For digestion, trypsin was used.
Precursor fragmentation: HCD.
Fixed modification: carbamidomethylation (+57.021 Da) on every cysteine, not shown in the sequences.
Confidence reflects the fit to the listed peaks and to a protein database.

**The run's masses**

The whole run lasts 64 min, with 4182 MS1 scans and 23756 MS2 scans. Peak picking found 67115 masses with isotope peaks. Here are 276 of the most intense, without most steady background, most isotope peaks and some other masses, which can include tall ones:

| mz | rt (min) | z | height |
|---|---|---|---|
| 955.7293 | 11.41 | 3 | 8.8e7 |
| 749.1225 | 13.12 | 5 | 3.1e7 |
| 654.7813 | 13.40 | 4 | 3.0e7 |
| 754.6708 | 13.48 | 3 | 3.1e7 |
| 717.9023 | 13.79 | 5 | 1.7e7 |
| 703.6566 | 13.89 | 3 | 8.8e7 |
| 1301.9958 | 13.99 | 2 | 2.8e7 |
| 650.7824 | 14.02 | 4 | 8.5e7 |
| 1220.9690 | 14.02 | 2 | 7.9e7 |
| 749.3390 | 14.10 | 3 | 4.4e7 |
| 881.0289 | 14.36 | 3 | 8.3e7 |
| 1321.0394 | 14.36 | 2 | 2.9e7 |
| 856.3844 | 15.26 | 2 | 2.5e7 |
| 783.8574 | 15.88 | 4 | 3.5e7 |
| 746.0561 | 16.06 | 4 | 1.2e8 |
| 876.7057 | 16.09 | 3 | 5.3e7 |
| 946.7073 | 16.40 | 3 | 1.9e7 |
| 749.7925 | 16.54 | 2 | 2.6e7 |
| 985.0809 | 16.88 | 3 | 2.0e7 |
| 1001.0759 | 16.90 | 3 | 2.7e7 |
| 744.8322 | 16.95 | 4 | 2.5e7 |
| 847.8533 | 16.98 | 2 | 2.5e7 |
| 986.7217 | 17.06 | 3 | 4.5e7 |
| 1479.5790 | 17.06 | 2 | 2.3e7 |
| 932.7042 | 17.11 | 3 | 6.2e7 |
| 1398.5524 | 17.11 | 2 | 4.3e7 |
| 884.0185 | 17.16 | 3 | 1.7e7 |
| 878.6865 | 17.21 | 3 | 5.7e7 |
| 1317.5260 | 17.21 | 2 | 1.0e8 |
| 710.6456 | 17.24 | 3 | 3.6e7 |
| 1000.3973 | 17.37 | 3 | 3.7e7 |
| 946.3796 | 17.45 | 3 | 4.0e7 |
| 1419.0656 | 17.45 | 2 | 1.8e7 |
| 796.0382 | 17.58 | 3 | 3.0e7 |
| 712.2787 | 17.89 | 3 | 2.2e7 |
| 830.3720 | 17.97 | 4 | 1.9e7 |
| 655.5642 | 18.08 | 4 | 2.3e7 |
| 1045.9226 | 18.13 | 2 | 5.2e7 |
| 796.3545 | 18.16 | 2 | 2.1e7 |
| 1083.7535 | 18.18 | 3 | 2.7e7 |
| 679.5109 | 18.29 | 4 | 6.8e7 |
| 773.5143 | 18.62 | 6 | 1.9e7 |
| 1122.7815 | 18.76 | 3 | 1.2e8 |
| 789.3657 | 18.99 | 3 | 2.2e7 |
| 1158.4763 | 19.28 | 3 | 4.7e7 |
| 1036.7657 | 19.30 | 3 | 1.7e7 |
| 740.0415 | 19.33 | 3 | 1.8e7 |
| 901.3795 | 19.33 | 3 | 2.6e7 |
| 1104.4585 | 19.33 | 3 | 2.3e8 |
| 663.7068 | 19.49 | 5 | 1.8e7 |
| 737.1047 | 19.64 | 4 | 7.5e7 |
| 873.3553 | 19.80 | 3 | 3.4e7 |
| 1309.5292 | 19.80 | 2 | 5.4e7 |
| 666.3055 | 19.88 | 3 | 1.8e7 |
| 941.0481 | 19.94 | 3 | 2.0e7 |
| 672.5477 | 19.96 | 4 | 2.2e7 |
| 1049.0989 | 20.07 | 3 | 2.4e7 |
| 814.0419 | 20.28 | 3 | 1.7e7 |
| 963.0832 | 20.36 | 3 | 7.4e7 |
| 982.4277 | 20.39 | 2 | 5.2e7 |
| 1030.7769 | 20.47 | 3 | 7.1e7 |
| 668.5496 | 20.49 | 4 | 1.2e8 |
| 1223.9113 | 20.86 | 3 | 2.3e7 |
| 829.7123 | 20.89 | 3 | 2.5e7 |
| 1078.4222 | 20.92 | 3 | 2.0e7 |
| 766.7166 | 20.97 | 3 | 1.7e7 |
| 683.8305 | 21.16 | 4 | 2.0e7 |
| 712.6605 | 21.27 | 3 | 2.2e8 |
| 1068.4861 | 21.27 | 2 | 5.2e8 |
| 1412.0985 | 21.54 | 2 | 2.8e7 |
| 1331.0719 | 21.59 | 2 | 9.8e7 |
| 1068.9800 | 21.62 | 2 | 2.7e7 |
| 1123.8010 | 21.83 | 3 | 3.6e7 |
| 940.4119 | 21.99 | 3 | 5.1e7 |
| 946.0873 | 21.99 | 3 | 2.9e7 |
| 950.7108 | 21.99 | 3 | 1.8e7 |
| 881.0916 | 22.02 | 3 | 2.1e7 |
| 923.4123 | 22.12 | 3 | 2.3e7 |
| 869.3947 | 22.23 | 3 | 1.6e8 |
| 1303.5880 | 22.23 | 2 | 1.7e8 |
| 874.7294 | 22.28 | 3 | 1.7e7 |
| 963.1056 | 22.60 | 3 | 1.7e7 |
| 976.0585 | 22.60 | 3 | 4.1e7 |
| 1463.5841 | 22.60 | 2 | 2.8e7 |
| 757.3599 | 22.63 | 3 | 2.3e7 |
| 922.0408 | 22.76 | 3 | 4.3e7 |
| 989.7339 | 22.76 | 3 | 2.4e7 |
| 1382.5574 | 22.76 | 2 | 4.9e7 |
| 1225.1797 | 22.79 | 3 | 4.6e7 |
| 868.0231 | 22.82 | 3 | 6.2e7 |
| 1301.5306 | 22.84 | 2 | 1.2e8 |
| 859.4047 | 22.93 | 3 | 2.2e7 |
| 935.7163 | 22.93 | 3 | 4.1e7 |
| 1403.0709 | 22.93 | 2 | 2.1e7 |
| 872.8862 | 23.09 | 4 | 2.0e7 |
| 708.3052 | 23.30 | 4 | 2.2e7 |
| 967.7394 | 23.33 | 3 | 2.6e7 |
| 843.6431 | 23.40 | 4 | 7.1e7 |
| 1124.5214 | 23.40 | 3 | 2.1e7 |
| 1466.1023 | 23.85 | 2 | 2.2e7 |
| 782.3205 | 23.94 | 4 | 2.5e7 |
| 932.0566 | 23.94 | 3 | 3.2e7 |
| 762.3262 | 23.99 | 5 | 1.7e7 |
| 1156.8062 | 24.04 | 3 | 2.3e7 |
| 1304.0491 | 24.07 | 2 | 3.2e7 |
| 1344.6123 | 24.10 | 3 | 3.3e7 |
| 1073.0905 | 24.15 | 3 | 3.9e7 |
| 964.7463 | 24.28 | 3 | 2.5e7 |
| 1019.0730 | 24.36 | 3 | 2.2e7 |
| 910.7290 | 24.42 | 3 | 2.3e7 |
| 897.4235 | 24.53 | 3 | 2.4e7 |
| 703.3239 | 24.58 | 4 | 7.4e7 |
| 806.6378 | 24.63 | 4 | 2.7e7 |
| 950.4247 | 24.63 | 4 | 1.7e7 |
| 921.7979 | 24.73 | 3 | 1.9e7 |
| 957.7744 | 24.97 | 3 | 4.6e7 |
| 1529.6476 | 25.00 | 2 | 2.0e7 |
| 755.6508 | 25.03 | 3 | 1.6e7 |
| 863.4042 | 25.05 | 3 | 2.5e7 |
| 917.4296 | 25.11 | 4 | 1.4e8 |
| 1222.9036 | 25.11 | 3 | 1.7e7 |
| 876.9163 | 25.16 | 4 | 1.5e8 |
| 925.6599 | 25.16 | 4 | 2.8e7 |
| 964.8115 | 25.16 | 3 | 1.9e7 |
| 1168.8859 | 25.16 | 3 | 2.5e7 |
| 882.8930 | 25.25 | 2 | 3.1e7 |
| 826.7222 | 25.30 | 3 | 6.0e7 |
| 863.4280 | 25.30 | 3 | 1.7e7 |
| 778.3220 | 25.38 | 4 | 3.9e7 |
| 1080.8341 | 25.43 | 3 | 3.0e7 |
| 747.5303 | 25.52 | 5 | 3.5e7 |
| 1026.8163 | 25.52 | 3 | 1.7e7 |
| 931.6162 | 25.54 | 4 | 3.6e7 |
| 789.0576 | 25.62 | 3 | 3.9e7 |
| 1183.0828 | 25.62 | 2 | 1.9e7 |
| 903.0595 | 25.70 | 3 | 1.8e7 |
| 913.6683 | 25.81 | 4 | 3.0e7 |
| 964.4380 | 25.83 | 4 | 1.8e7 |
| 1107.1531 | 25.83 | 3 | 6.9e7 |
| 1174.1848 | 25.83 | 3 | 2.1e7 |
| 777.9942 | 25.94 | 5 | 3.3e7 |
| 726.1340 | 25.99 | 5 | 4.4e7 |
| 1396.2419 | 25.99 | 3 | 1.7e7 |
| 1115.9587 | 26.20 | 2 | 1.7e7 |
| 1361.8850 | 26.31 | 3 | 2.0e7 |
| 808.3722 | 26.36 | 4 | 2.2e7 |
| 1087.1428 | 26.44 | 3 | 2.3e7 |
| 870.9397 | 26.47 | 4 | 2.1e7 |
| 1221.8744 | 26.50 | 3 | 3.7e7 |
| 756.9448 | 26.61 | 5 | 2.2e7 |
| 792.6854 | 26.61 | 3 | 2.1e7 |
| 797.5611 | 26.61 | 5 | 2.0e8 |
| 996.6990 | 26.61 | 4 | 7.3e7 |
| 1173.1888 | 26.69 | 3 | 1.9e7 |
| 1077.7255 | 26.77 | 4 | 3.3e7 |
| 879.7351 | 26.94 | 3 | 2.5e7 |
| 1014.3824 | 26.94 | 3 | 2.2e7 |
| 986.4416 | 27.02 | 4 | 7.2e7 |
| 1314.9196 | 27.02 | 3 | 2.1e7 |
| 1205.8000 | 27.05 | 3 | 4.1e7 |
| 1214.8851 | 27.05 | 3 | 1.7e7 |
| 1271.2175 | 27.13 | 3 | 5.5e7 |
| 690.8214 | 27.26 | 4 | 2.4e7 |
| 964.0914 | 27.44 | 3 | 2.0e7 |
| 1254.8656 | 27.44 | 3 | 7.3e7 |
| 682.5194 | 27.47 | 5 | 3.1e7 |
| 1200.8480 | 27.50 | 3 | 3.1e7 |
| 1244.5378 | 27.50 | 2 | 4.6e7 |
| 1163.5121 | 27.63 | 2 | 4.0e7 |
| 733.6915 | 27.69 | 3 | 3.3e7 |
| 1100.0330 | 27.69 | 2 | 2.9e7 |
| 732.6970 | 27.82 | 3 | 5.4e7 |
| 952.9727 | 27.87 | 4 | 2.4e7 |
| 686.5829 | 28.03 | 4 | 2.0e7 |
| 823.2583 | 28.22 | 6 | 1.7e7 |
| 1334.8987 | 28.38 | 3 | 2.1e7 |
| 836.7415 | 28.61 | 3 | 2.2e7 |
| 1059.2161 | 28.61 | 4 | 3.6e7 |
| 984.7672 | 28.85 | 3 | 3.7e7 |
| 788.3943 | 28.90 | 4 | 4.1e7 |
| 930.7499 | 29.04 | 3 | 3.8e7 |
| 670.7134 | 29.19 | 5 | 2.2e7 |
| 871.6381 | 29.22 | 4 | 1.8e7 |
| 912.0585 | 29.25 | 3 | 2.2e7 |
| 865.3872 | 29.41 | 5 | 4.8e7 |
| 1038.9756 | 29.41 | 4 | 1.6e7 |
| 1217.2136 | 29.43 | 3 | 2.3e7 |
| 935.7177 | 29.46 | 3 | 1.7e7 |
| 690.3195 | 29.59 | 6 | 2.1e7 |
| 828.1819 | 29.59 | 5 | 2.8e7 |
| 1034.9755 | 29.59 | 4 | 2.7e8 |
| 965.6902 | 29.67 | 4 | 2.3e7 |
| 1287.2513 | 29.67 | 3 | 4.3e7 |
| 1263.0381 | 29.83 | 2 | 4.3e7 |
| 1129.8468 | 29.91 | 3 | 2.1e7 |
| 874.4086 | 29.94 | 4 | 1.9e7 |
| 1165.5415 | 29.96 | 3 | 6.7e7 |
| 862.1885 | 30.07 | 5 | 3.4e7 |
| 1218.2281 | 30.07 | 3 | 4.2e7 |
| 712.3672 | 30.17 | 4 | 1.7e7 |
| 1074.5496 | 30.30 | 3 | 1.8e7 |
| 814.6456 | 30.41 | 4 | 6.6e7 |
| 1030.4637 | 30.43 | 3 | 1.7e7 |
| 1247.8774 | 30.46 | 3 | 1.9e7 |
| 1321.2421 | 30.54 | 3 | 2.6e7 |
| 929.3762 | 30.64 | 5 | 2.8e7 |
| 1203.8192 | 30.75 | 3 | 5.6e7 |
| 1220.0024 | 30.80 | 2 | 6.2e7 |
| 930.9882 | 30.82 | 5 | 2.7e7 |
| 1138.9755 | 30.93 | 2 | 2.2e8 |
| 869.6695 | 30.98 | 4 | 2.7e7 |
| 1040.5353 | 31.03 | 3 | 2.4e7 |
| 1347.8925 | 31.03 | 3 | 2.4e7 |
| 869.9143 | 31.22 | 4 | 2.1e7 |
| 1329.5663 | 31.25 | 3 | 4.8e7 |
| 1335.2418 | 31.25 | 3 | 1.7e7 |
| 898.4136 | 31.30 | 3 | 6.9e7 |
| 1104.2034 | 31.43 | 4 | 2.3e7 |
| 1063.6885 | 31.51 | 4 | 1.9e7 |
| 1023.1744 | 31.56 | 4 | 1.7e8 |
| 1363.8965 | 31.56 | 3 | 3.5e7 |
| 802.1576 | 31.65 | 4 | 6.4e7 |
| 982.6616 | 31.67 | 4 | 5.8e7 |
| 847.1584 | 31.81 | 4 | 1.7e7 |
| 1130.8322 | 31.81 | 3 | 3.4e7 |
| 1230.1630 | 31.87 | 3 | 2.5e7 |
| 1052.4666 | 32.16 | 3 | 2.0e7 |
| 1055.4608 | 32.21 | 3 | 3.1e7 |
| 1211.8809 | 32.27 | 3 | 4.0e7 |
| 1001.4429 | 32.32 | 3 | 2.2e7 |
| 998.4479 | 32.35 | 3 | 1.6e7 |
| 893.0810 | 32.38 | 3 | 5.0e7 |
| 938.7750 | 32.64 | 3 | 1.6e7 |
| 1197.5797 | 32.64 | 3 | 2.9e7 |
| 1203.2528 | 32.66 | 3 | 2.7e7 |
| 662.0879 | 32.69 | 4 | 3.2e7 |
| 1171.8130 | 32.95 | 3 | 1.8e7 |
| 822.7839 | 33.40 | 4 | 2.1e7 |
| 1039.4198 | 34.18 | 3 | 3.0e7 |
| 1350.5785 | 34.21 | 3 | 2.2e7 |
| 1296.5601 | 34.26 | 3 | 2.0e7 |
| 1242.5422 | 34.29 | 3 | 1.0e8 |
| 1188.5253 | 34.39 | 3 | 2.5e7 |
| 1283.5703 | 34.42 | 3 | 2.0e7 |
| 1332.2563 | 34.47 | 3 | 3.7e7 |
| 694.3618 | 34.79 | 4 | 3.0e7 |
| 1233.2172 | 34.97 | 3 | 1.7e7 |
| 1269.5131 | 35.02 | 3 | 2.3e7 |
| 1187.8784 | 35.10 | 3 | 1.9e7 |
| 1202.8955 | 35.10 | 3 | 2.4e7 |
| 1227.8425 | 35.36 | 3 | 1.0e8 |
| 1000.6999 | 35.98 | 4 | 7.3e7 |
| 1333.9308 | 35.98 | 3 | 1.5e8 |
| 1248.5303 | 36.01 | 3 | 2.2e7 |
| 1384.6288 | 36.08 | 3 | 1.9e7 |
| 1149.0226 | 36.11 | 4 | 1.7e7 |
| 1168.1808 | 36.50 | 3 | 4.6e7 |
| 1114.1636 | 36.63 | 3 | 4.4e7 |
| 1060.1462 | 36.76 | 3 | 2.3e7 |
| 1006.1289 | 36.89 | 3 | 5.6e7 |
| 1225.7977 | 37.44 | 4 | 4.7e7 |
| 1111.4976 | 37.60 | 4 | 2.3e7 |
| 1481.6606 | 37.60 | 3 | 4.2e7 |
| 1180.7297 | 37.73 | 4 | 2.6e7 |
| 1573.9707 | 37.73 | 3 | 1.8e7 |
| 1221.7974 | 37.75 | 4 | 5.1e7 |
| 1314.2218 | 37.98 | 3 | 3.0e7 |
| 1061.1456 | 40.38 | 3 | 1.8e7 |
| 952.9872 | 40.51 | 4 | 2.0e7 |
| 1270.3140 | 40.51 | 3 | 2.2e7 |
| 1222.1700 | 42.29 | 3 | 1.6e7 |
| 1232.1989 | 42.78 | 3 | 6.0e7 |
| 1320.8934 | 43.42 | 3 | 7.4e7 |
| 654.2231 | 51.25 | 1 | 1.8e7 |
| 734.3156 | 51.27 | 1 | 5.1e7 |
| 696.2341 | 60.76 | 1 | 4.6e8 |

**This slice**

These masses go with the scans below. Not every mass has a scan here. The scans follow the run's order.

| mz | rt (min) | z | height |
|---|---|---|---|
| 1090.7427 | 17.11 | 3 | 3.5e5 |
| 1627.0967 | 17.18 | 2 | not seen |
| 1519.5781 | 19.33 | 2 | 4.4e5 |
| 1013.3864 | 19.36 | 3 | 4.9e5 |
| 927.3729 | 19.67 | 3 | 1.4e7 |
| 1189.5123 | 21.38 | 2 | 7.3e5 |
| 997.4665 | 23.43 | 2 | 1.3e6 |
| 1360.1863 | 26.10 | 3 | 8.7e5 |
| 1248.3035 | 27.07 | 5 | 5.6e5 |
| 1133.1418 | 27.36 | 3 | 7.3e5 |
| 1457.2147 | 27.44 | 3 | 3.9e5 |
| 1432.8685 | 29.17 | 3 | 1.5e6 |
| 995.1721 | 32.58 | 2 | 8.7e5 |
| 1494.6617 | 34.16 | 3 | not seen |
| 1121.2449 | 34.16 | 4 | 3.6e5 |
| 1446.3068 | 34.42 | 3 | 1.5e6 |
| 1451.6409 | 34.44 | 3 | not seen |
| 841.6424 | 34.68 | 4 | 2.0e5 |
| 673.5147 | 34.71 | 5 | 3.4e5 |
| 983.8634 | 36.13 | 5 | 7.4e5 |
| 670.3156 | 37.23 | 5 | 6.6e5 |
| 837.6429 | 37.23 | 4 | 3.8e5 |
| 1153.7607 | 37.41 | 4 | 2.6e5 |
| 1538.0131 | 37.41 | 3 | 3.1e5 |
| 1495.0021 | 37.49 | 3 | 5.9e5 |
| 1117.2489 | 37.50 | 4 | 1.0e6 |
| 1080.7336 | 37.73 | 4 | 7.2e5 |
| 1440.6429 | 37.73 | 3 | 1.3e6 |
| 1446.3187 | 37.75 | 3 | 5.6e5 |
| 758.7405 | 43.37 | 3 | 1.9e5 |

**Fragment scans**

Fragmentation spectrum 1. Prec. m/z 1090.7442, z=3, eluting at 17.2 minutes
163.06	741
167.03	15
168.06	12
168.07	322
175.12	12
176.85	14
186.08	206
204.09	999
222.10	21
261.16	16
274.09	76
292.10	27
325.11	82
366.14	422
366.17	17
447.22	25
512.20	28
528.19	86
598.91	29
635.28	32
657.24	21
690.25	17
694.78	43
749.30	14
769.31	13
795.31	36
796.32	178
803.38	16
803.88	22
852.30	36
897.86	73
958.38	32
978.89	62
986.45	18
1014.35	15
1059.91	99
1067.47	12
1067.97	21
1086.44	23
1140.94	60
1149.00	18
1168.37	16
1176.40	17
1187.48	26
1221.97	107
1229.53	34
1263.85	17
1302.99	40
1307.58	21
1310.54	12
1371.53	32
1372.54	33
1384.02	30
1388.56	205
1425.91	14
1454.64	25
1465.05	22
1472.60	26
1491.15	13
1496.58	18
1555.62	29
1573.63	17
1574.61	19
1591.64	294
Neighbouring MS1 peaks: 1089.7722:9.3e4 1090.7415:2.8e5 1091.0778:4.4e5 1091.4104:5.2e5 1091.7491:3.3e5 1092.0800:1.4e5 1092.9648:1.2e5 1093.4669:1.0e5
Marked peaks: 261.16 [y2 +NK], 447.22 [y4 +GE], 635.28 [y6 +GM], 795.31 [y7 +C], 958.38 [y8 +Y], 1086.44 [y10 +GA], 1187.48 [y11 +T], 168.07 [ox HexNAc-2H2O], 186.08 [ox HexNAc-H2O], 204.09 [ox HexNAc], 274.09 [ox NeuAc-H2O], 292.10 [ox NeuAc], 366.14 [ox HexHexNAc], 512.20 [ox HexHexNAcFuc], 528.19 [ox Hex2HexNAc], 598.91 [Y2+++], 657.24 [ox HexHexNAcNeuAc], 694.78 [Y0++], 796.32 [Y1++], 897.86 [Y2++], 978.89 [Y3++], 1059.91 [Y4++], 1140.94 [Y5++], 1388.56 [Y0], 1591.64 [Y1]
Peptide matches:
1) NSTGAYCGMGENK, glycosylated (about 1882 Da of glycan, composition uncertain) 90%

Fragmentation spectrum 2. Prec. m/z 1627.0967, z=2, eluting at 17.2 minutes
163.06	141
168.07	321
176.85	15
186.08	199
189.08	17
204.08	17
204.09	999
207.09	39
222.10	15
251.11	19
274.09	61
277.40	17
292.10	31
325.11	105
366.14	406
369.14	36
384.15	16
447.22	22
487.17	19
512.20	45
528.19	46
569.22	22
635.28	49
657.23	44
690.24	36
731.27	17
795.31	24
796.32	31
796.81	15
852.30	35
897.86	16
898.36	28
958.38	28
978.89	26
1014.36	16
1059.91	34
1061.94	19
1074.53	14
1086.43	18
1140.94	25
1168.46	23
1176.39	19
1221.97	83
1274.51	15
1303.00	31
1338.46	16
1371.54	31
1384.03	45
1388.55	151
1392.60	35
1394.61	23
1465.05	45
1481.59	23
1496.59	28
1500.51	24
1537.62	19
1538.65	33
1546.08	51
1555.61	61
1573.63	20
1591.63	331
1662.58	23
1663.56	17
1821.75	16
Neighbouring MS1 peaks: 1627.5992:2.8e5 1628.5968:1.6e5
Marked peaks: 447.22 [y4], 635.28 [y6 +GM], 795.31 [y7 +C], 958.38 [y8 +Y], 1086.43 [y10 +GA], 1274.51 [y12 +ST], 168.07 [ox HexNAc-2H2O], 186.08 [ox HexNAc-H2O], 204.09 [ox HexNAc], 366.14 [ox HexHexNAc], 528.19 [ox Hex2HexNAc], 796.32 [Y1++], 897.86 [Y2++], 978.89 [Y3++], 1059.91 [Y4++], 1140.94 [Y5++], 1388.55 [Y0], 1591.63 [Y1], 898.36 [Y2++ 13C]
Peptide matches:
1) NSTGAYCGMGENK plus an N-glycan near 1865 Da; its composition is open 90%

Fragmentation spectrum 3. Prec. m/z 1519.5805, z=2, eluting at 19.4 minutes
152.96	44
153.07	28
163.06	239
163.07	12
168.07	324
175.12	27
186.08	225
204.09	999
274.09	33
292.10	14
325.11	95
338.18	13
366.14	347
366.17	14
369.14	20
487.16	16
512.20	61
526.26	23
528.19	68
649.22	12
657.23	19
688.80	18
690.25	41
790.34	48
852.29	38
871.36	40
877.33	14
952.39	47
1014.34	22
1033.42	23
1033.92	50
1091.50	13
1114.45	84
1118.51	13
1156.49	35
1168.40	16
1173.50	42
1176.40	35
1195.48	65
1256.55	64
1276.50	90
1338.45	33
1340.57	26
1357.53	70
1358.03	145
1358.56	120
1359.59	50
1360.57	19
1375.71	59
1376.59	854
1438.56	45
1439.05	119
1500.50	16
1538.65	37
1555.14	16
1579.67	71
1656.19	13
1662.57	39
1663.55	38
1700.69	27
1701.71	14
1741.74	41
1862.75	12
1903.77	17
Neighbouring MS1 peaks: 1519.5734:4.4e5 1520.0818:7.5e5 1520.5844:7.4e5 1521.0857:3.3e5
Marked peaks: 175.12 [y1 +R], 338.18 [y2 +Y], 526.26 [y4 +ST], 369.14 [b3-H2O], 168.07 [ox HexNAc-2H2O], 186.08 [ox HexNAc-H2O], 204.09 [ox HexNAc], 366.14 [ox HexHexNAc], 528.19 [ox Hex2HexNAc], 688.80 [Y1++], 790.34 [Y2++], 871.36 [Y3++], 952.39 [Y4++], 1033.42 [Y5++], 1173.50 [Y0], 1376.59 [Y1], 1579.67 [Y2], 1741.74 [Y3], 1903.77 [Y4], 1033.92 [Y5++ 13C]
Peptide matches:
1) EEQFNSTYR, glycosylated (about 1865 Da of glycan, composition uncertain) 90%

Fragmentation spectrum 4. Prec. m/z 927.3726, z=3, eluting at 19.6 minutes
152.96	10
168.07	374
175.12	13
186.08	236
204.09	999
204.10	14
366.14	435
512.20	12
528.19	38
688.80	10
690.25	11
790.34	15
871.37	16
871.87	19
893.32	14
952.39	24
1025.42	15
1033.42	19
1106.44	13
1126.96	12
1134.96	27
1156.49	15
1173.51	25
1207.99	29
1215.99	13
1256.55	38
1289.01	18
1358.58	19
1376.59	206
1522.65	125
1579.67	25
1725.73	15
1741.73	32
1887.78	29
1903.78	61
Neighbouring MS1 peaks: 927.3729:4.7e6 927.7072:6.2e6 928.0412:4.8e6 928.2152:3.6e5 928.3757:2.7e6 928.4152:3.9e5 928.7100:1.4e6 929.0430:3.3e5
Marked peaks: no assignments
Peptide matches: not identified

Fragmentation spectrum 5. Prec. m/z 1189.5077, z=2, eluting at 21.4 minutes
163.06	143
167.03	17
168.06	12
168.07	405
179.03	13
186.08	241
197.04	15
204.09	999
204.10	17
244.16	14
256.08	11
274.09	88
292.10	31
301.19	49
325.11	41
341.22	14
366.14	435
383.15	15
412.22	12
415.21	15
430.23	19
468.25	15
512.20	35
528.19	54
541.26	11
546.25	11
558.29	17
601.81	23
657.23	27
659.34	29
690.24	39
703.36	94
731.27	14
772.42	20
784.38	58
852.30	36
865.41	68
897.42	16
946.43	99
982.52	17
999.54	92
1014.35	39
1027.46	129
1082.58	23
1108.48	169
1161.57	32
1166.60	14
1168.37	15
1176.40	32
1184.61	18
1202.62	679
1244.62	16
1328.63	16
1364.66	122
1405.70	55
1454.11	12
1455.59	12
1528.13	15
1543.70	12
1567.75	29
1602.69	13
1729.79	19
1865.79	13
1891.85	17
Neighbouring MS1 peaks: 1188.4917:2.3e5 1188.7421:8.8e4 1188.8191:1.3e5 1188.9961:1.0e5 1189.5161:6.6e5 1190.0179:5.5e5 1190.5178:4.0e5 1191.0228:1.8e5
Marked peaks: 244.16 [y2 +PK], 301.19 [y3 +G], 430.23 [y4 +E], 558.29 [y5 +Q], 659.34 [y6 +T], 772.42 [y7 +I], 341.22 [b3 +LNI], 412.22 [y4-H2O], 541.26 [y5-NH3], 168.07 [ox HexNAc-2H2O], 186.08 [ox HexNAc-H2O], 204.09 [ox HexNAc], 366.14 [ox HexHexNAc], 528.19 [ox Hex2HexNAc], 601.81 [Y1++], 703.36 [Y2++], 784.38 [Y3++], 865.41 [Y4++], 946.43 [Y5++], 999.54 [Y0], 1202.62 [Y1], 1405.70 [Y2], 1567.75 [Y3], 1729.79 [Y4], 1891.85 [Y5]
Peptide matches:
1) LNITQEGPK with an N-glycan of about 1378 Da, composition not settled 90%

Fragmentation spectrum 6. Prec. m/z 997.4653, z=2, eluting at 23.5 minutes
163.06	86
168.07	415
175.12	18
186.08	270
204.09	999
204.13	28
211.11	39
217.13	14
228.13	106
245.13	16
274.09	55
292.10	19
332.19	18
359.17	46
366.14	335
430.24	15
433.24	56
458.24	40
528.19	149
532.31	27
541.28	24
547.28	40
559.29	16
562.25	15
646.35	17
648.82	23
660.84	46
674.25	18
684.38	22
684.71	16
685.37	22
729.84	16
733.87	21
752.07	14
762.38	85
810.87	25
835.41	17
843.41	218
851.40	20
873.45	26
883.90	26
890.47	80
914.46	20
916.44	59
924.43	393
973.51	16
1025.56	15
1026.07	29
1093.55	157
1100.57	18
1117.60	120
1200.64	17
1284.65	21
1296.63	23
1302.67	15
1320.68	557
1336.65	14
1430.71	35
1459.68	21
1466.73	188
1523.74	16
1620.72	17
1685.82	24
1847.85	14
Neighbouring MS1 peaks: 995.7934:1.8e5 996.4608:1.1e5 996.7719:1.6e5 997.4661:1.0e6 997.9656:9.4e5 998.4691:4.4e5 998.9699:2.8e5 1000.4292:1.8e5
Marked peaks: 204.13 [y2 +GK], 332.19 [y3 +Q], 433.24 [y4 +T], 532.31 [y5 +V], 646.35 [y6 +N], 890.47 [y8 +PF], 228.13 [b2 +VQ], 685.37 [b6], 914.46 [b8 +TQ], 873.45 [y8-NH3], 211.11 [b2-NH3], 168.07 [ox HexNAc-2H2O], 186.08 [ox HexNAc-H2O], 204.09 [ox HexNAc], 366.14 [ox HexHexNAc], 528.19 [ox Hex2HexNAc], 660.84 [Y1++], 733.87 [Y1+Fuc++], 762.38 [Y2++], 835.41 [Y2+Fuc++], 843.41 [Y3++], 924.43 [Y4++], 1117.60 [Y0], 1320.68 [Y1], 1466.73 [Y1+Fuc], 1685.82 [Y3], 1847.85 [Y4], 217.13 [int. PF-CO], 245.13 [int. PF], 359.17 [int. PFN], 458.24 [int. PFNV], 559.29 [int. PFNVT]
Peptide matches:
1) VQPFNVTQGK, glycosylated (about 876 Da of glycan, composition uncertain) 90%

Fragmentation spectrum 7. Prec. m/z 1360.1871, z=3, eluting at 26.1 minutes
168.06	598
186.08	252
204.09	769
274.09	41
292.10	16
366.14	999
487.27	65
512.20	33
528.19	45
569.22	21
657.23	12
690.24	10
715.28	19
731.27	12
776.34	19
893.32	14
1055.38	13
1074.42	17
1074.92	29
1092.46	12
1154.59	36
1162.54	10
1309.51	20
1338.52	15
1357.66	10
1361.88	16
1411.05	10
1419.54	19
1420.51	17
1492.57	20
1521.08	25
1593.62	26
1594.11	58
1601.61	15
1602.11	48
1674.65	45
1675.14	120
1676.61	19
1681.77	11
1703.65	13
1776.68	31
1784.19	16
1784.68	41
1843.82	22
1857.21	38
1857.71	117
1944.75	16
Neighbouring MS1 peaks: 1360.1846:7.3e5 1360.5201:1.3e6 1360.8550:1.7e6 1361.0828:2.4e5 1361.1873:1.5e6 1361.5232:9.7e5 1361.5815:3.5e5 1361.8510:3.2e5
Marked peaks: 487.27 [y4], 776.34 [y6 +CE], 1092.46 [y9 +GCV], 1309.51 [y11 +GC], 893.32 [b9-NH3], 168.06 [ox HexNAc-2H2O], 186.08 [ox HexNAc-H2O], 204.09 [ox HexNAc], 366.14 [ox HexHexNAc], 512.20 [ox HexHexNAcFuc], 528.19 [ox Hex2HexNAc], 1074.42 [Y1++], 1944.75 [Y0], 1074.92 [Y1++ 13C]
Peptide matches:
1) GNFSTEGCGCVCEPGWK plus an N-glycan near 2134 Da; its composition is open 90%

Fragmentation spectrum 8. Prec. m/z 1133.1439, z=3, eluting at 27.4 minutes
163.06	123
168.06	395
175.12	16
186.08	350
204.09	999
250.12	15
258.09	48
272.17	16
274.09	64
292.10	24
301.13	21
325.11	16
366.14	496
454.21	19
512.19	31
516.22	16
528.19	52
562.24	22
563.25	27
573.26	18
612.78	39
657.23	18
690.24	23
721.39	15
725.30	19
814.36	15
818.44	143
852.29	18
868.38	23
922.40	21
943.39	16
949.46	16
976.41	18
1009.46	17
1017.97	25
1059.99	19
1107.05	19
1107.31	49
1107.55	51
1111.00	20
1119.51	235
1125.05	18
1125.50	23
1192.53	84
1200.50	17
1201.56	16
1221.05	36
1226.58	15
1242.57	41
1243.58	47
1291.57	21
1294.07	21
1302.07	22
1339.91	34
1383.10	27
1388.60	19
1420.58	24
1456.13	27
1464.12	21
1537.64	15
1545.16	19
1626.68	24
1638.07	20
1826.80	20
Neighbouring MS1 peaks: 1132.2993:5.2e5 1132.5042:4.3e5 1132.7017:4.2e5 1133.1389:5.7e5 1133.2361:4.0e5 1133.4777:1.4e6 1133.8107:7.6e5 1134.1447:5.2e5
Marked peaks: 721.39 [y6], 818.44 [y7 +P], 562.24 [b4], 725.30 [b5 +Y], 1200.50 [b9-NH3], 250.12 [a2], 168.06 [ox HexNAc-2H2O], 186.08 [ox HexNAc-H2O], 204.09 [ox HexNAc], 366.14 [ox HexHexNAc], 512.19 [ox HexHexNAcFuc], 528.19 [ox Hex2HexNAc], 814.36 [Y2+++], 868.38 [Y3+++], 922.40 [Y4+++], 976.41 [Y5+++], 1017.97 [Y0++], 1119.51 [Y1++], 1192.53 [Y1+Fuc++], 1221.05 [Y2++], 1294.07 [Y2+Fuc++], 1302.07 [Y3++], 1383.10 [Y4++], 1464.12 [Y5++], 301.13 [int. HY]
Peptide matches:
1) NYFHYNQSYPPTYNVK with an N-glycan of about 1362 Da, composition not settled 90%

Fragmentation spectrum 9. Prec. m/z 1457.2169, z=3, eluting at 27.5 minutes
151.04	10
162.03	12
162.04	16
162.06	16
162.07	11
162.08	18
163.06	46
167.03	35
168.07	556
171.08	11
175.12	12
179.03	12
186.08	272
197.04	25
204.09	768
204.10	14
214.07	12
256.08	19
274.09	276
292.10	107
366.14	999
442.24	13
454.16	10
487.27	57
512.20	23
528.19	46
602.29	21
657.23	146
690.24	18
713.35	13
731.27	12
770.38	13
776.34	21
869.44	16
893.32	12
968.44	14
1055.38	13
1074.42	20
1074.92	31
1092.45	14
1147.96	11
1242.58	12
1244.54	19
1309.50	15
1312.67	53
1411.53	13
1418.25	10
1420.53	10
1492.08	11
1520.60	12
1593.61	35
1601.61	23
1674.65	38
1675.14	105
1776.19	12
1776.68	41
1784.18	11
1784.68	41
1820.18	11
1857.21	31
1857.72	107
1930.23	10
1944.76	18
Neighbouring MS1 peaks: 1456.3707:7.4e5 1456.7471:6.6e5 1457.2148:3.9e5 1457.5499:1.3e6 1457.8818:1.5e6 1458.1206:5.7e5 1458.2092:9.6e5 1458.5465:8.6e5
Marked peaks: 487.27 [y4], 776.34 [y6 +CE], 1092.45 [y9 +GCV], 1309.50 [y11 +GC], 1420.53 [y12-H2O], 893.32 [b9-NH3], 168.07 [ox HexNAc-2H2O], 186.08 [ox HexNAc-H2O], 204.09 [ox HexNAc], 274.09 [ox NeuAc-H2O], 292.10 [ox NeuAc], 366.14 [ox HexHexNAc], 512.20 [ox HexHexNAcFuc], 528.19 [ox Hex2HexNAc], 657.23 [ox HexHexNAcNeuAc], 1074.42 [Y1++], 1944.76 [Y0], 1074.92 [Y1++ 13C]
Peptide matches:
1) GN(HexNAc5Hex6Fuc1NeuAc1)FSTEGCGCVCEPGWK 90%

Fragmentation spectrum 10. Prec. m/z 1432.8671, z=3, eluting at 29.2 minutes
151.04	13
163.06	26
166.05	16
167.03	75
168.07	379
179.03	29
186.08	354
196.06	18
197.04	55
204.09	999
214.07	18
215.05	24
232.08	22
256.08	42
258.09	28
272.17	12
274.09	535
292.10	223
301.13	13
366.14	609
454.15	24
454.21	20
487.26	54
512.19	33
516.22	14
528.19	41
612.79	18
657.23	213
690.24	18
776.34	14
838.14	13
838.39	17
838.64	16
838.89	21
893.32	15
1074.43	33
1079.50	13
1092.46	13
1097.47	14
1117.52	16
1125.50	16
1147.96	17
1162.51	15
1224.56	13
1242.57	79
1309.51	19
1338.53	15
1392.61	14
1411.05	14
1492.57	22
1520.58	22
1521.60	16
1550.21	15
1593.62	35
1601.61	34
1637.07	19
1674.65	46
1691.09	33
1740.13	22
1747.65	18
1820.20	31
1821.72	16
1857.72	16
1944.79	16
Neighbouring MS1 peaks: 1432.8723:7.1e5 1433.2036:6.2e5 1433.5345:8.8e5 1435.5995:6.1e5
Marked peaks: 487.26 [y4], 776.34 [y6 +CE], 1092.46 [y9 +GCV], 1309.51 [y11 +GC], 1521.60 [y13-H2O], 301.13 [b3-H2O], 893.32 [b9-NH3], 168.07 [ox HexNAc-2H2O], 186.08 [ox HexNAc-H2O], 204.09 [ox HexNAc], 274.09 [ox NeuAc-H2O], 292.10 [ox NeuAc], 366.14 [ox HexHexNAc], 512.19 [ox HexHexNAcFuc], 528.19 [ox Hex2HexNAc], 657.23 [ox HexHexNAcNeuAc], 1074.43 [Y1++], 1944.79 [Y0]
Peptide matches:
1) GN(HexNAc4Hex5Fuc1NeuAc2)FSTEGCGCVCEPGWK as its M+1 isotope 90%

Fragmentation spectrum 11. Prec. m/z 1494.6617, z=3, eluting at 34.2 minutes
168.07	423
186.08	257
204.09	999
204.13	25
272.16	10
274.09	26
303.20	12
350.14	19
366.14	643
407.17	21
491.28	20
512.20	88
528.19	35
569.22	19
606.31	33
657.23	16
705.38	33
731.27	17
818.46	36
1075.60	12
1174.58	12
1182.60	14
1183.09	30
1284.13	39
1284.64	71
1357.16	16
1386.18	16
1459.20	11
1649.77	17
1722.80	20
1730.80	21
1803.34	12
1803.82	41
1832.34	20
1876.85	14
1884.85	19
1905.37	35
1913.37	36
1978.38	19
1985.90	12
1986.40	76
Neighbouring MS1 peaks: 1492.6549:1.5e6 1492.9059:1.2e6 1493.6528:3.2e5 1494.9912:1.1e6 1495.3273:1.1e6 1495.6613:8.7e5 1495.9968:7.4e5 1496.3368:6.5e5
Marked peaks: 204.13 [y2 +GK], 303.20 [y3 +V], 491.28 [y5 +ST], 606.31 [y6 +D], 705.38 [y7 +V], 818.46 [y8 +I], 1075.60 [y11 +GTV], 272.16 [b3 +GLT], 168.07 [ox HexNAc-2H2O], 186.08 [ox HexNAc-H2O], 204.09 [ox HexNAc], 366.14 [ox HexHexNAc], 512.20 [ox HexHexNAcFuc], 528.19 [ox Hex2HexNAc], 1182.60 [Y0++], 1284.13 [Y1++], 1357.16 [Y1+Fuc++], 1183.09 [Y0++ 13C], 1284.64 [Y1++ 13C]
Peptide matches:
1) GLTLQNSQWM(ox)NGTVIVDSTVGK plus an N-glycan near 2118 Da; its composition is open 90%

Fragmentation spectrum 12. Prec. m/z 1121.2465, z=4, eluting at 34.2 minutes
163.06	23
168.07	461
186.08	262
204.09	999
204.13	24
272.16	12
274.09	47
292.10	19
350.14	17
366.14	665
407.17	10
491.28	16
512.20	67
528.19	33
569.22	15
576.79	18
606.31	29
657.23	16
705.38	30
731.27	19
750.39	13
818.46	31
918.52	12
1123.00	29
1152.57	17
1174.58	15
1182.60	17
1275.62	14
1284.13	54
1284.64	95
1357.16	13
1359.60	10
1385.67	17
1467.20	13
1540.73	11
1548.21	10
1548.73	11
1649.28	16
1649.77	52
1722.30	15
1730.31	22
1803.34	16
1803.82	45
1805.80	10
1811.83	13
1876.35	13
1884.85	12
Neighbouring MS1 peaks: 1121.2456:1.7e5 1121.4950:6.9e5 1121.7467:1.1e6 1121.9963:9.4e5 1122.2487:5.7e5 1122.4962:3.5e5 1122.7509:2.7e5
Marked peaks: no assignments
Peptide matches: no reliable match

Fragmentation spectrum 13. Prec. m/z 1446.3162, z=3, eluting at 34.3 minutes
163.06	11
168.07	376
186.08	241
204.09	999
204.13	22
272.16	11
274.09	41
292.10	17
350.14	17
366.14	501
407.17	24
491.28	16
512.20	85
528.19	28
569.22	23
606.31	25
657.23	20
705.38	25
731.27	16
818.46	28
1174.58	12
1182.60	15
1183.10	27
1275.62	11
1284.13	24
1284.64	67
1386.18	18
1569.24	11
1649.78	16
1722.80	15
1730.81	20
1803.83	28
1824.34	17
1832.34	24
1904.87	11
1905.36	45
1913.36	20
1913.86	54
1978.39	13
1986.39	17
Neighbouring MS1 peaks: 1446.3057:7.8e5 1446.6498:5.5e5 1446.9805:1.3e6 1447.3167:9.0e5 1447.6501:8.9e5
Marked peaks: 204.13 [y2 +GK], 491.28 [y5 +STV], 606.31 [y6 +D], 705.38 [y7 +V], 818.46 [y8 +I], 272.16 [b3 +GLT], 168.07 [ox HexNAc-2H2O], 186.08 [ox HexNAc-H2O], 204.09 [ox HexNAc], 366.14 [ox HexHexNAc], 512.20 [ox HexHexNAcFuc], 528.19 [ox Hex2HexNAc], 1182.60 [Y0++], 1284.13 [Y1++], 1183.10 [Y0++ 13C], 1284.64 [Y1++ 13C]
Peptide matches:
1) GLTLQNSQWM(ox)NGTVIVDSTVGK carrying about 1972 Da of N-glycan of unsettled composition, taking the precursor as the M+1 isotope peak 90%

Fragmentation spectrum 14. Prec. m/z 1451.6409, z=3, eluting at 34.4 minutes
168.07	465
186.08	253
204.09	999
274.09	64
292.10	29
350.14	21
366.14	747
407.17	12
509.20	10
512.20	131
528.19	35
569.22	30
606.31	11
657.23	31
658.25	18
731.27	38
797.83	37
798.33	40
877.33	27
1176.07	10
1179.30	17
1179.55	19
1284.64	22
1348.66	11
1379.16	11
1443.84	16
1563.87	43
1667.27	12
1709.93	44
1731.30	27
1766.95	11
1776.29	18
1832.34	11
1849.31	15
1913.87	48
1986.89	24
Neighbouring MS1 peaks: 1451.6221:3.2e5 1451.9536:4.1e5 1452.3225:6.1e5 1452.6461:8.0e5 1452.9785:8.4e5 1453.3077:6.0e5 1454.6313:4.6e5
Marked peaks: no assignments
Peptide matches: unknown

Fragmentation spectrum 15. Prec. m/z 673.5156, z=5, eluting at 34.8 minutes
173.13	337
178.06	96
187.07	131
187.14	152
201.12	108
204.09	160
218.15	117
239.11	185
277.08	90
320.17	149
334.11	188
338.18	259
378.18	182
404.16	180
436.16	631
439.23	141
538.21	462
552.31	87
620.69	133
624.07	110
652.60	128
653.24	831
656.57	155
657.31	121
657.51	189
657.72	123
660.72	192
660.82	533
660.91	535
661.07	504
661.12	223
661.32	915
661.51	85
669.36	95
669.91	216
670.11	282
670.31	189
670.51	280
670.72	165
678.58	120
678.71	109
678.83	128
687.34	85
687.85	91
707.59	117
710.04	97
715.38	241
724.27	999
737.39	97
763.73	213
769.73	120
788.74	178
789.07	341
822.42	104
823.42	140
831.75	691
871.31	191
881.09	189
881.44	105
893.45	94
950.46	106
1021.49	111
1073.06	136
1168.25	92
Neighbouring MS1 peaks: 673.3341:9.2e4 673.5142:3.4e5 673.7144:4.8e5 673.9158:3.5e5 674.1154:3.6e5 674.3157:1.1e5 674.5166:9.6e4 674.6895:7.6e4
Marked peaks: 218.15 [y2 +AK], 378.18 [y3 +C], 538.21 [y4 +C], 653.24 [y5 +D], 724.27 [y6 +A], 871.31 [y7 +M(ox)], 436.16 [y7++], 201.12 [b2 +SL], 338.18 [b3 +H], 439.23 [b4 +T], 552.31 [b5 +L], 687.34 [b12++], 715.38 [b19+++], 769.73 [b20+++ +Y], 788.74 [b21+++ +G], 831.75 [b22+++ +E], 404.16 [y7-CH4SO++], 320.17 [b3-H2O], 678.83 [b12-NH3++], 173.13 [a2], 660.72 [precursor-CH4SO^5], 669.91 [precursor-H2O^5], 670.11 [precursor-NH3^5], 187.07 [int. GE], 239.11 [int. HT], 277.08 [int. EM(ox)], 334.11 [int. GEM(ox)], 660.91 [precursor-CH4SO^5 13C], 670.31 [precursor-NH3^5 13C], 670.51 [precursor-NH3^5 13C2], 670.72 [precursor-NH3^5 13C3], 687.85 [b12++ 13C], 789.07 [b21+++ 13C]
Peptide matches:
1) SLHTLFGDKLCTVATLRETYGEM(ox)ADCCAK 99%

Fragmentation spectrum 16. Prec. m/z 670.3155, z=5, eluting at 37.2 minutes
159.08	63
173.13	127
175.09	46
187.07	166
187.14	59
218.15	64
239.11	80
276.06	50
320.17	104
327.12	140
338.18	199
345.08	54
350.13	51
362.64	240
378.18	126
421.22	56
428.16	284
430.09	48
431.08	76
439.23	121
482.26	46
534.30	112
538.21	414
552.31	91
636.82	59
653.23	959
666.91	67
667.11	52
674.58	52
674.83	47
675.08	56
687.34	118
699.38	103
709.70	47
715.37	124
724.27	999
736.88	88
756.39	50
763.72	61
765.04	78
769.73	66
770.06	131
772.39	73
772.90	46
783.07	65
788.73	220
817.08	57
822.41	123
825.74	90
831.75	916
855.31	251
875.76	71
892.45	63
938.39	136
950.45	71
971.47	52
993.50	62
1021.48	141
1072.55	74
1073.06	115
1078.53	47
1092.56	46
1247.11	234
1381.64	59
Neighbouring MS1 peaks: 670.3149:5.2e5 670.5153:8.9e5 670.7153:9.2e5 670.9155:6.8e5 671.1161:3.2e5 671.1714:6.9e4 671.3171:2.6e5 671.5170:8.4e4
Relative to scan 15, the neutral mass is about 16.00 Da lighter. Shared peaks include that scan's b20+++, b21+++, b22+++, y2, y3, y4, y5 and y6. Moved by the same mass, divided by the ion's charge: that scan's y7 to 855.31, y7++ to 428.16.
Marked peaks: 218.15 [y2 +AK], 378.18 [y3 +C], 538.21 [y4 +C], 653.23 [y5 +D], 327.12 [y5++], 724.27 [y6 +A], 362.64 [y6++], 855.31 [y7 +M], 428.16 [y7++], 938.39 [y16++], 338.18 [b3 +SLH], 439.23 [b4 +T], 552.31 [b5 +L], 699.38 [b6 +F], 636.82 [b11++], 687.34 [b12++ +T], 736.88 [b13++ +V], 772.39 [b14++ +A], 1072.55 [b19++], 715.37 [b19+++], 769.73 [b20+++ +Y], 788.73 [b21+++ +G], 1247.11 [b22++ +E], 831.75 [b22+++], 320.17 [b3-H2O], 421.22 [b4-H2O], 534.30 [b5-H2O], 173.13 [a2], 159.08 [int. GE-CO], 187.07 [int. GE], 239.11 [int. HT], 276.06 [int. DC], 350.13 [int. YGE], 770.06 [b20+++ 13C], 1073.06 [b19++ 13C]
Peptide matches:
1) SLHTLFGDKLCTVATLRETYGEMADCCAK 99%

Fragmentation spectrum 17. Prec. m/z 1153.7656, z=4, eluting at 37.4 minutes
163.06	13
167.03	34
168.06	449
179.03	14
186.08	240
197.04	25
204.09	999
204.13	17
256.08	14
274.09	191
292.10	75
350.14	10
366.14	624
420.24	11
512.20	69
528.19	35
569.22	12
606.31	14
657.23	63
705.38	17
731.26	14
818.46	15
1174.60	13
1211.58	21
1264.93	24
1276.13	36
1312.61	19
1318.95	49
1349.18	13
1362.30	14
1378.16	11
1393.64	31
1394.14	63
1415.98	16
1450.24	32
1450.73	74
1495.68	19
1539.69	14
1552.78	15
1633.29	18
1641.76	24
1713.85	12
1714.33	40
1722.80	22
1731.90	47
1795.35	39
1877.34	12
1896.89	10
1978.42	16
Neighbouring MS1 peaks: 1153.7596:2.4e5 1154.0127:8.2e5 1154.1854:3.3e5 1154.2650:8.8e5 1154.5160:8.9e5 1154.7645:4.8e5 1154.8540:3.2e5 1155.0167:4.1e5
Marked peaks: no assignments
Peptide matches: no confident match

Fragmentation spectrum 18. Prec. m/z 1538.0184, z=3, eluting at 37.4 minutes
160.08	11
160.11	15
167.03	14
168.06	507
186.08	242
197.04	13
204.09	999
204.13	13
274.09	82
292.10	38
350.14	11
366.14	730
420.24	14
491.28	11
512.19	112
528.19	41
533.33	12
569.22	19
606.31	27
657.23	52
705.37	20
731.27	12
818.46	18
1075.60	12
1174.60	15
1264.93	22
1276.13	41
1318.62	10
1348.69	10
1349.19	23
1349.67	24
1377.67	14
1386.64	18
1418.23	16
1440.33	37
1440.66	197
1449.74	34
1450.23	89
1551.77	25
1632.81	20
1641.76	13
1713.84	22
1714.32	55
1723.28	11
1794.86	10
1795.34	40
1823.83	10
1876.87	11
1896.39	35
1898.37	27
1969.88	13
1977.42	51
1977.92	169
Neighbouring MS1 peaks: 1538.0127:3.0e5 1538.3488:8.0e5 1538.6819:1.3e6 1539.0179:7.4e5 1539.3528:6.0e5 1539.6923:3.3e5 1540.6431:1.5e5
Marked peaks: 204.13 [y2 +GK], 491.28 [y5 +STV], 606.31 [y6 +D], 705.37 [y7 +V], 818.46 [y8 +I], 1075.60 [y11 +GTV], 168.06 [ox HexNAc-2H2O], 186.08 [ox HexNAc-H2O], 204.09 [ox HexNAc], 274.09 [ox NeuAc-H2O], 292.10 [ox NeuAc], 366.14 [ox HexHexNAc], 512.19 [ox HexHexNAcFuc], 528.19 [ox Hex2HexNAc], 657.23 [ox HexHexNAcNeuAc], 1174.60 [Y0++], 1276.13 [Y1++], 1377.67 [Y2++]
Peptide matches:
1) GLTLQNSQWMN(HexNAc5Hex5Fuc1NeuAc1)GTVIVDSTVGK as its M+1 isotope 90%

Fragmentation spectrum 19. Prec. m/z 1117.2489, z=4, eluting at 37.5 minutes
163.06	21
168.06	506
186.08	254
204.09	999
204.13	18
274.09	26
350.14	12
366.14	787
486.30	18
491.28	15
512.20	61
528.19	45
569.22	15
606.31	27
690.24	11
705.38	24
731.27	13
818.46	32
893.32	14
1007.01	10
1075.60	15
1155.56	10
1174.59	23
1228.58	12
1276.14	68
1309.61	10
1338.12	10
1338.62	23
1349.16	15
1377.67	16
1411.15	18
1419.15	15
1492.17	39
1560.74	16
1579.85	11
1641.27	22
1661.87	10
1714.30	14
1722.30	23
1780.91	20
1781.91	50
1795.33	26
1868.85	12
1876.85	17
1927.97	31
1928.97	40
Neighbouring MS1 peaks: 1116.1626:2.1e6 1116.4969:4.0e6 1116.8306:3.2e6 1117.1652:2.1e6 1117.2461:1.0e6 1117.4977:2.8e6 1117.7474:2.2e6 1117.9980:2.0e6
Marked peaks: 204.13 [y2 +GK], 491.28 [y5 +STV], 606.31 [y6 +D], 705.38 [y7 +V], 818.46 [y8 +I], 1075.60 [y11 +GTV], 168.06 [ox HexNAc-2H2O], 186.08 [ox HexNAc-H2O], 204.09 [ox HexNAc], 366.14 [ox HexHexNAc], 512.20 [ox HexHexNAcFuc], 528.19 [ox Hex2HexNAc], 1174.59 [Y0++], 1276.14 [Y1++], 1349.16 [Y1+Fuc++], 1377.67 [Y2++]
Peptide matches:
1) GLTLQNSQWMNGTVIVDSTVGK with an N-glycan of about 2118 Da, composition not settled 90%

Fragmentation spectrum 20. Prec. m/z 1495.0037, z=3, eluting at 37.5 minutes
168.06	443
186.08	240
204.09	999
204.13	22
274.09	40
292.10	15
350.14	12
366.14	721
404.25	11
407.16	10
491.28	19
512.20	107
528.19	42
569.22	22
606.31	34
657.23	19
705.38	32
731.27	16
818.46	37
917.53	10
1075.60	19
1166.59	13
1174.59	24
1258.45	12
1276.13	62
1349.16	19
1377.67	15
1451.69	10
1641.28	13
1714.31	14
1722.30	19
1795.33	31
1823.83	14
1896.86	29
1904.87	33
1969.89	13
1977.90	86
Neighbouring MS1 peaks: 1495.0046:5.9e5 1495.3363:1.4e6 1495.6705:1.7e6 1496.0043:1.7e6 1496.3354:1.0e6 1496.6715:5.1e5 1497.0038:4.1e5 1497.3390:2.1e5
Marked peaks: 204.13 [y2 +GK], 404.25 [y4 +TV], 491.28 [y5 +S], 606.31 [y6 +D], 705.38 [y7 +V], 818.46 [y8 +I], 917.53 [y9 +V], 1075.60 [y11 +GT], 168.06 [ox HexNAc-2H2O], 186.08 [ox HexNAc-H2O], 204.09 [ox HexNAc], 366.14 [ox HexHexNAc], 512.20 [ox HexHexNAcFuc], 528.19 [ox Hex2HexNAc], 1174.59 [Y0++], 1276.13 [Y1++], 1349.16 [Y1+Fuc++], 1377.67 [Y2++]
Peptide matches:
1) GLTLQNSQWMNGTVIVDSTVGK, glycosylated (about 2134 Da of glycan, composition uncertain), taking the precursor as the M+1 isotope peak 90%

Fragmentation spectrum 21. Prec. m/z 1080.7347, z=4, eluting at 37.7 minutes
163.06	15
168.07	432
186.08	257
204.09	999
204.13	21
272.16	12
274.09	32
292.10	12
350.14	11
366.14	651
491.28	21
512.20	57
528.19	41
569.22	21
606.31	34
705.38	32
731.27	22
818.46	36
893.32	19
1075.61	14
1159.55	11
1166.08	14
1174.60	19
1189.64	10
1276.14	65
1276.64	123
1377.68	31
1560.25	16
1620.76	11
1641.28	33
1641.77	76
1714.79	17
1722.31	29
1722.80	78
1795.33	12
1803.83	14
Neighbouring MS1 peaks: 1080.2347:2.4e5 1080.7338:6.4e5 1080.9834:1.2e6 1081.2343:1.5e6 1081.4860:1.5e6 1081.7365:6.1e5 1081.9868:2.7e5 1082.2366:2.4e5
Marked peaks: 204.13 [y2 +GK], 491.28 [y5 +STV], 606.31 [y6 +D], 705.38 [y7 +V], 818.46 [y8 +I], 1075.61 [y11 +GTV], 1189.64 [y12 +N], 272.16 [b3 +GLT], 1159.55 [b10], 168.07 [ox HexNAc-2H2O], 186.08 [ox HexNAc-H2O], 204.09 [ox HexNAc], 366.14 [ox HexHexNAc], 512.20 [ox HexHexNAcFuc], 528.19 [ox Hex2HexNAc], 1174.60 [Y0++], 1276.14 [Y1++], 1377.68 [Y2++], 1620.76 [Y5++], 1276.64 [Y1++ 13C]
Peptide matches:
1) GLTLQNSQWMNGTVIVDSTVGK with an N-glycan of about 1972 Da, composition not settled 90%

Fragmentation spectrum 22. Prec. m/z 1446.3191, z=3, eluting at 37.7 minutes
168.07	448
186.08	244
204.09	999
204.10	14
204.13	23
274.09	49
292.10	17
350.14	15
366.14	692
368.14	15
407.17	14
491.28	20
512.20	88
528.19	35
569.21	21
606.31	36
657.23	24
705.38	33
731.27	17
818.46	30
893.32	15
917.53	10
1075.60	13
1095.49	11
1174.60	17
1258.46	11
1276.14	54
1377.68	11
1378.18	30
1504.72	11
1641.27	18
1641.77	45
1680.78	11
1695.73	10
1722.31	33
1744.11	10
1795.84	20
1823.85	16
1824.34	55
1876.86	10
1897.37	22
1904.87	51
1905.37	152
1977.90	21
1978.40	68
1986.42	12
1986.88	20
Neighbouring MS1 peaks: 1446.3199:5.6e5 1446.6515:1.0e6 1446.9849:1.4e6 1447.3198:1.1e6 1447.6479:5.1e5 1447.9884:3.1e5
Marked peaks: 204.13 [y2 +GK], 491.28 [y5 +STV], 606.31 [y6 +D], 705.38 [y7 +V], 818.46 [y8 +I], 917.53 [y9 +V], 1075.60 [y11 +GT], 168.07 [ox HexNAc-2H2O], 186.08 [ox HexNAc-H2O], 204.09 [ox HexNAc], 366.14 [ox HexHexNAc], 528.19 [ox Hex2HexNAc], 1174.60 [Y0++], 1276.14 [Y1++], 1377.68 [Y2++], 1378.18 [Y2++ 13C]
Peptide matches:
1) GLTLQNSQWMNGTVIVDSTVGK, glycosylated (about 1988 Da of glycan, composition uncertain), taking the precursor as the M+1 isotope peak 90%

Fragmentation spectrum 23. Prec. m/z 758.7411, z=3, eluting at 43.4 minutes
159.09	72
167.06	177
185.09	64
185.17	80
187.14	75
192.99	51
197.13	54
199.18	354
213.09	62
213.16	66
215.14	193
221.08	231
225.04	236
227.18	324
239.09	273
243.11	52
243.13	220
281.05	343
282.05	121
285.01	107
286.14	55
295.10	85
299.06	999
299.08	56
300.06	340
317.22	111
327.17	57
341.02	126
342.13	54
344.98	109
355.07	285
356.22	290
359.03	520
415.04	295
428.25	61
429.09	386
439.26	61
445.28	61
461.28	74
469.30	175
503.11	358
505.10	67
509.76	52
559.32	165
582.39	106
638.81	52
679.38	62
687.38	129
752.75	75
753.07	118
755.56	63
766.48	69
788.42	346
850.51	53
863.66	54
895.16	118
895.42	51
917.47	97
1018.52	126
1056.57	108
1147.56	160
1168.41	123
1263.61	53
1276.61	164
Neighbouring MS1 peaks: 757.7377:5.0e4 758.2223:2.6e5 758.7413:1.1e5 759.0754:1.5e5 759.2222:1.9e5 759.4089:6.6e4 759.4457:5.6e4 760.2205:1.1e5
Marked peaks: 317.22 [y3 +GIK], 445.28 [y4 +Q], 559.32 [y5 +N], 687.38 [y6 +Q], 788.42 [y7 +T], 917.47 [y8 +E], 1018.52 [y9 +T], 509.76 [y9++], 1147.56 [y10 +E], 1276.61 [y11 +E], 638.81 [y11++], 227.18 [b2 +LL], 356.22 [b3 +E], 469.30 [b4 +I], 582.39 [b5 +I], 428.25 [y4-NH3], 766.48 [b7-H2O], 199.18 [a2], 752.75 [precursor-H2O+++], 753.07 [precursor-NH3+++]
Peptide matches:
1) LLEIITTTIEETETQNQGIK 99%

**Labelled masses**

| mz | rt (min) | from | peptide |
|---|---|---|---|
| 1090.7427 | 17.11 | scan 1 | NSTGAYCGMGENK carrying about 1882 Da of N-glycan of unsettled composition |
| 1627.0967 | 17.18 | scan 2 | NSTGAYCGMGENK carrying about 1865 Da of N-glycan of unsettled composition |
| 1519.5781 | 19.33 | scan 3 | EEQFNSTYR plus an N-glycan near 1865 Da; its composition is open |
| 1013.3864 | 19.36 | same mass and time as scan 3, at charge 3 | EEQFNSTYR with an N-glycan of about 1865 Da, composition not settled |
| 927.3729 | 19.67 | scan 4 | not assigned |
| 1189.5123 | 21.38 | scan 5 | LNITQEGPK, glycosylated (about 1378 Da of glycan, composition uncertain) |
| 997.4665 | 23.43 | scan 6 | VQPFNVTQGK with an N-glycan of about 876 Da, composition not settled |
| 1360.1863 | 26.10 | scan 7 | GNFSTEGCGCVCEPGWK, glycosylated (about 2134 Da of glycan, composition uncertain) |
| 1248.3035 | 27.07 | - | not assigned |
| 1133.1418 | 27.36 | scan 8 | NYFHYNQSYPPTYNVK carrying about 1362 Da of N-glycan of unsettled composition |
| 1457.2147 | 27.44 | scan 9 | GN(HexNAc5Hex6Fuc1NeuAc1)FSTEGCGCVCEPGWK |
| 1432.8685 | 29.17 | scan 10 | GN(HexNAc4Hex5Fuc1NeuAc2)FSTEGCGCVCEPGWK as its M+1 isotope |
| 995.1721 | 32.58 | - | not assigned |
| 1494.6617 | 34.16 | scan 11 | GLTLQNSQWM(ox)NGTVIVDSTVGK with an N-glycan of about 2118 Da, composition not settled |
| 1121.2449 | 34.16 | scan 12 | not assigned |
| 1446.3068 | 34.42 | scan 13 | GLTLQNSQWM(ox)NGTVIVDSTVGK with an N-glycan of about 1972 Da, composition not settled, taking the precursor as the M+1 isotope peak |
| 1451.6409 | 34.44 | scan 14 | not assigned |
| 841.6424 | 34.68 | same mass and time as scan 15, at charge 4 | SLHTLFGDKLCTVATLRETYGEM(ox)ADCCAK |
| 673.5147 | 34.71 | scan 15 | SLHTLFGDKLCTVATLRETYGEM(ox)ADCCAK |
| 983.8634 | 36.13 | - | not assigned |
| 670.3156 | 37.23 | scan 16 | SLHTLFGDKLCTVATLRETYGEMADCCAK |
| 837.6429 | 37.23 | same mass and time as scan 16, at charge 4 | SLHTLFGDKLCTVATLRETYGEMADCCAK |
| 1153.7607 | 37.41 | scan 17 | not assigned |
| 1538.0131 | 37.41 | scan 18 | GLTLQNSQWMN(HexNAc5Hex5Fuc1NeuAc1)GTVIVDSTVGK as its M+1 isotope |
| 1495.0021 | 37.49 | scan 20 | GLTLQNSQWMNGTVIVDSTVGK with an N-glycan of about 2134 Da, composition not settled, taking the precursor as the M+1 isotope peak |
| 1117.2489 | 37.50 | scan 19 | GLTLQNSQWMNGTVIVDSTVGK carrying about 2118 Da of N-glycan of unsettled composition |
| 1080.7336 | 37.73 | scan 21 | GLTLQNSQWMNGTVIVDSTVGK carrying about 1972 Da of N-glycan of unsettled composition |
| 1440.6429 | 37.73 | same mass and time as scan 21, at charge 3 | GLTLQNSQWMNGTVIVDSTVGK with an N-glycan of about 1972 Da, composition not settled |
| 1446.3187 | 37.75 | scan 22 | GLTLQNSQWMNGTVIVDSTVGK, glycosylated (about 1988 Da of glycan, composition uncertain), taking the precursor as the M+1 isotope peak |
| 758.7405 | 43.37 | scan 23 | LLEIITTTIEETETQNQGIK |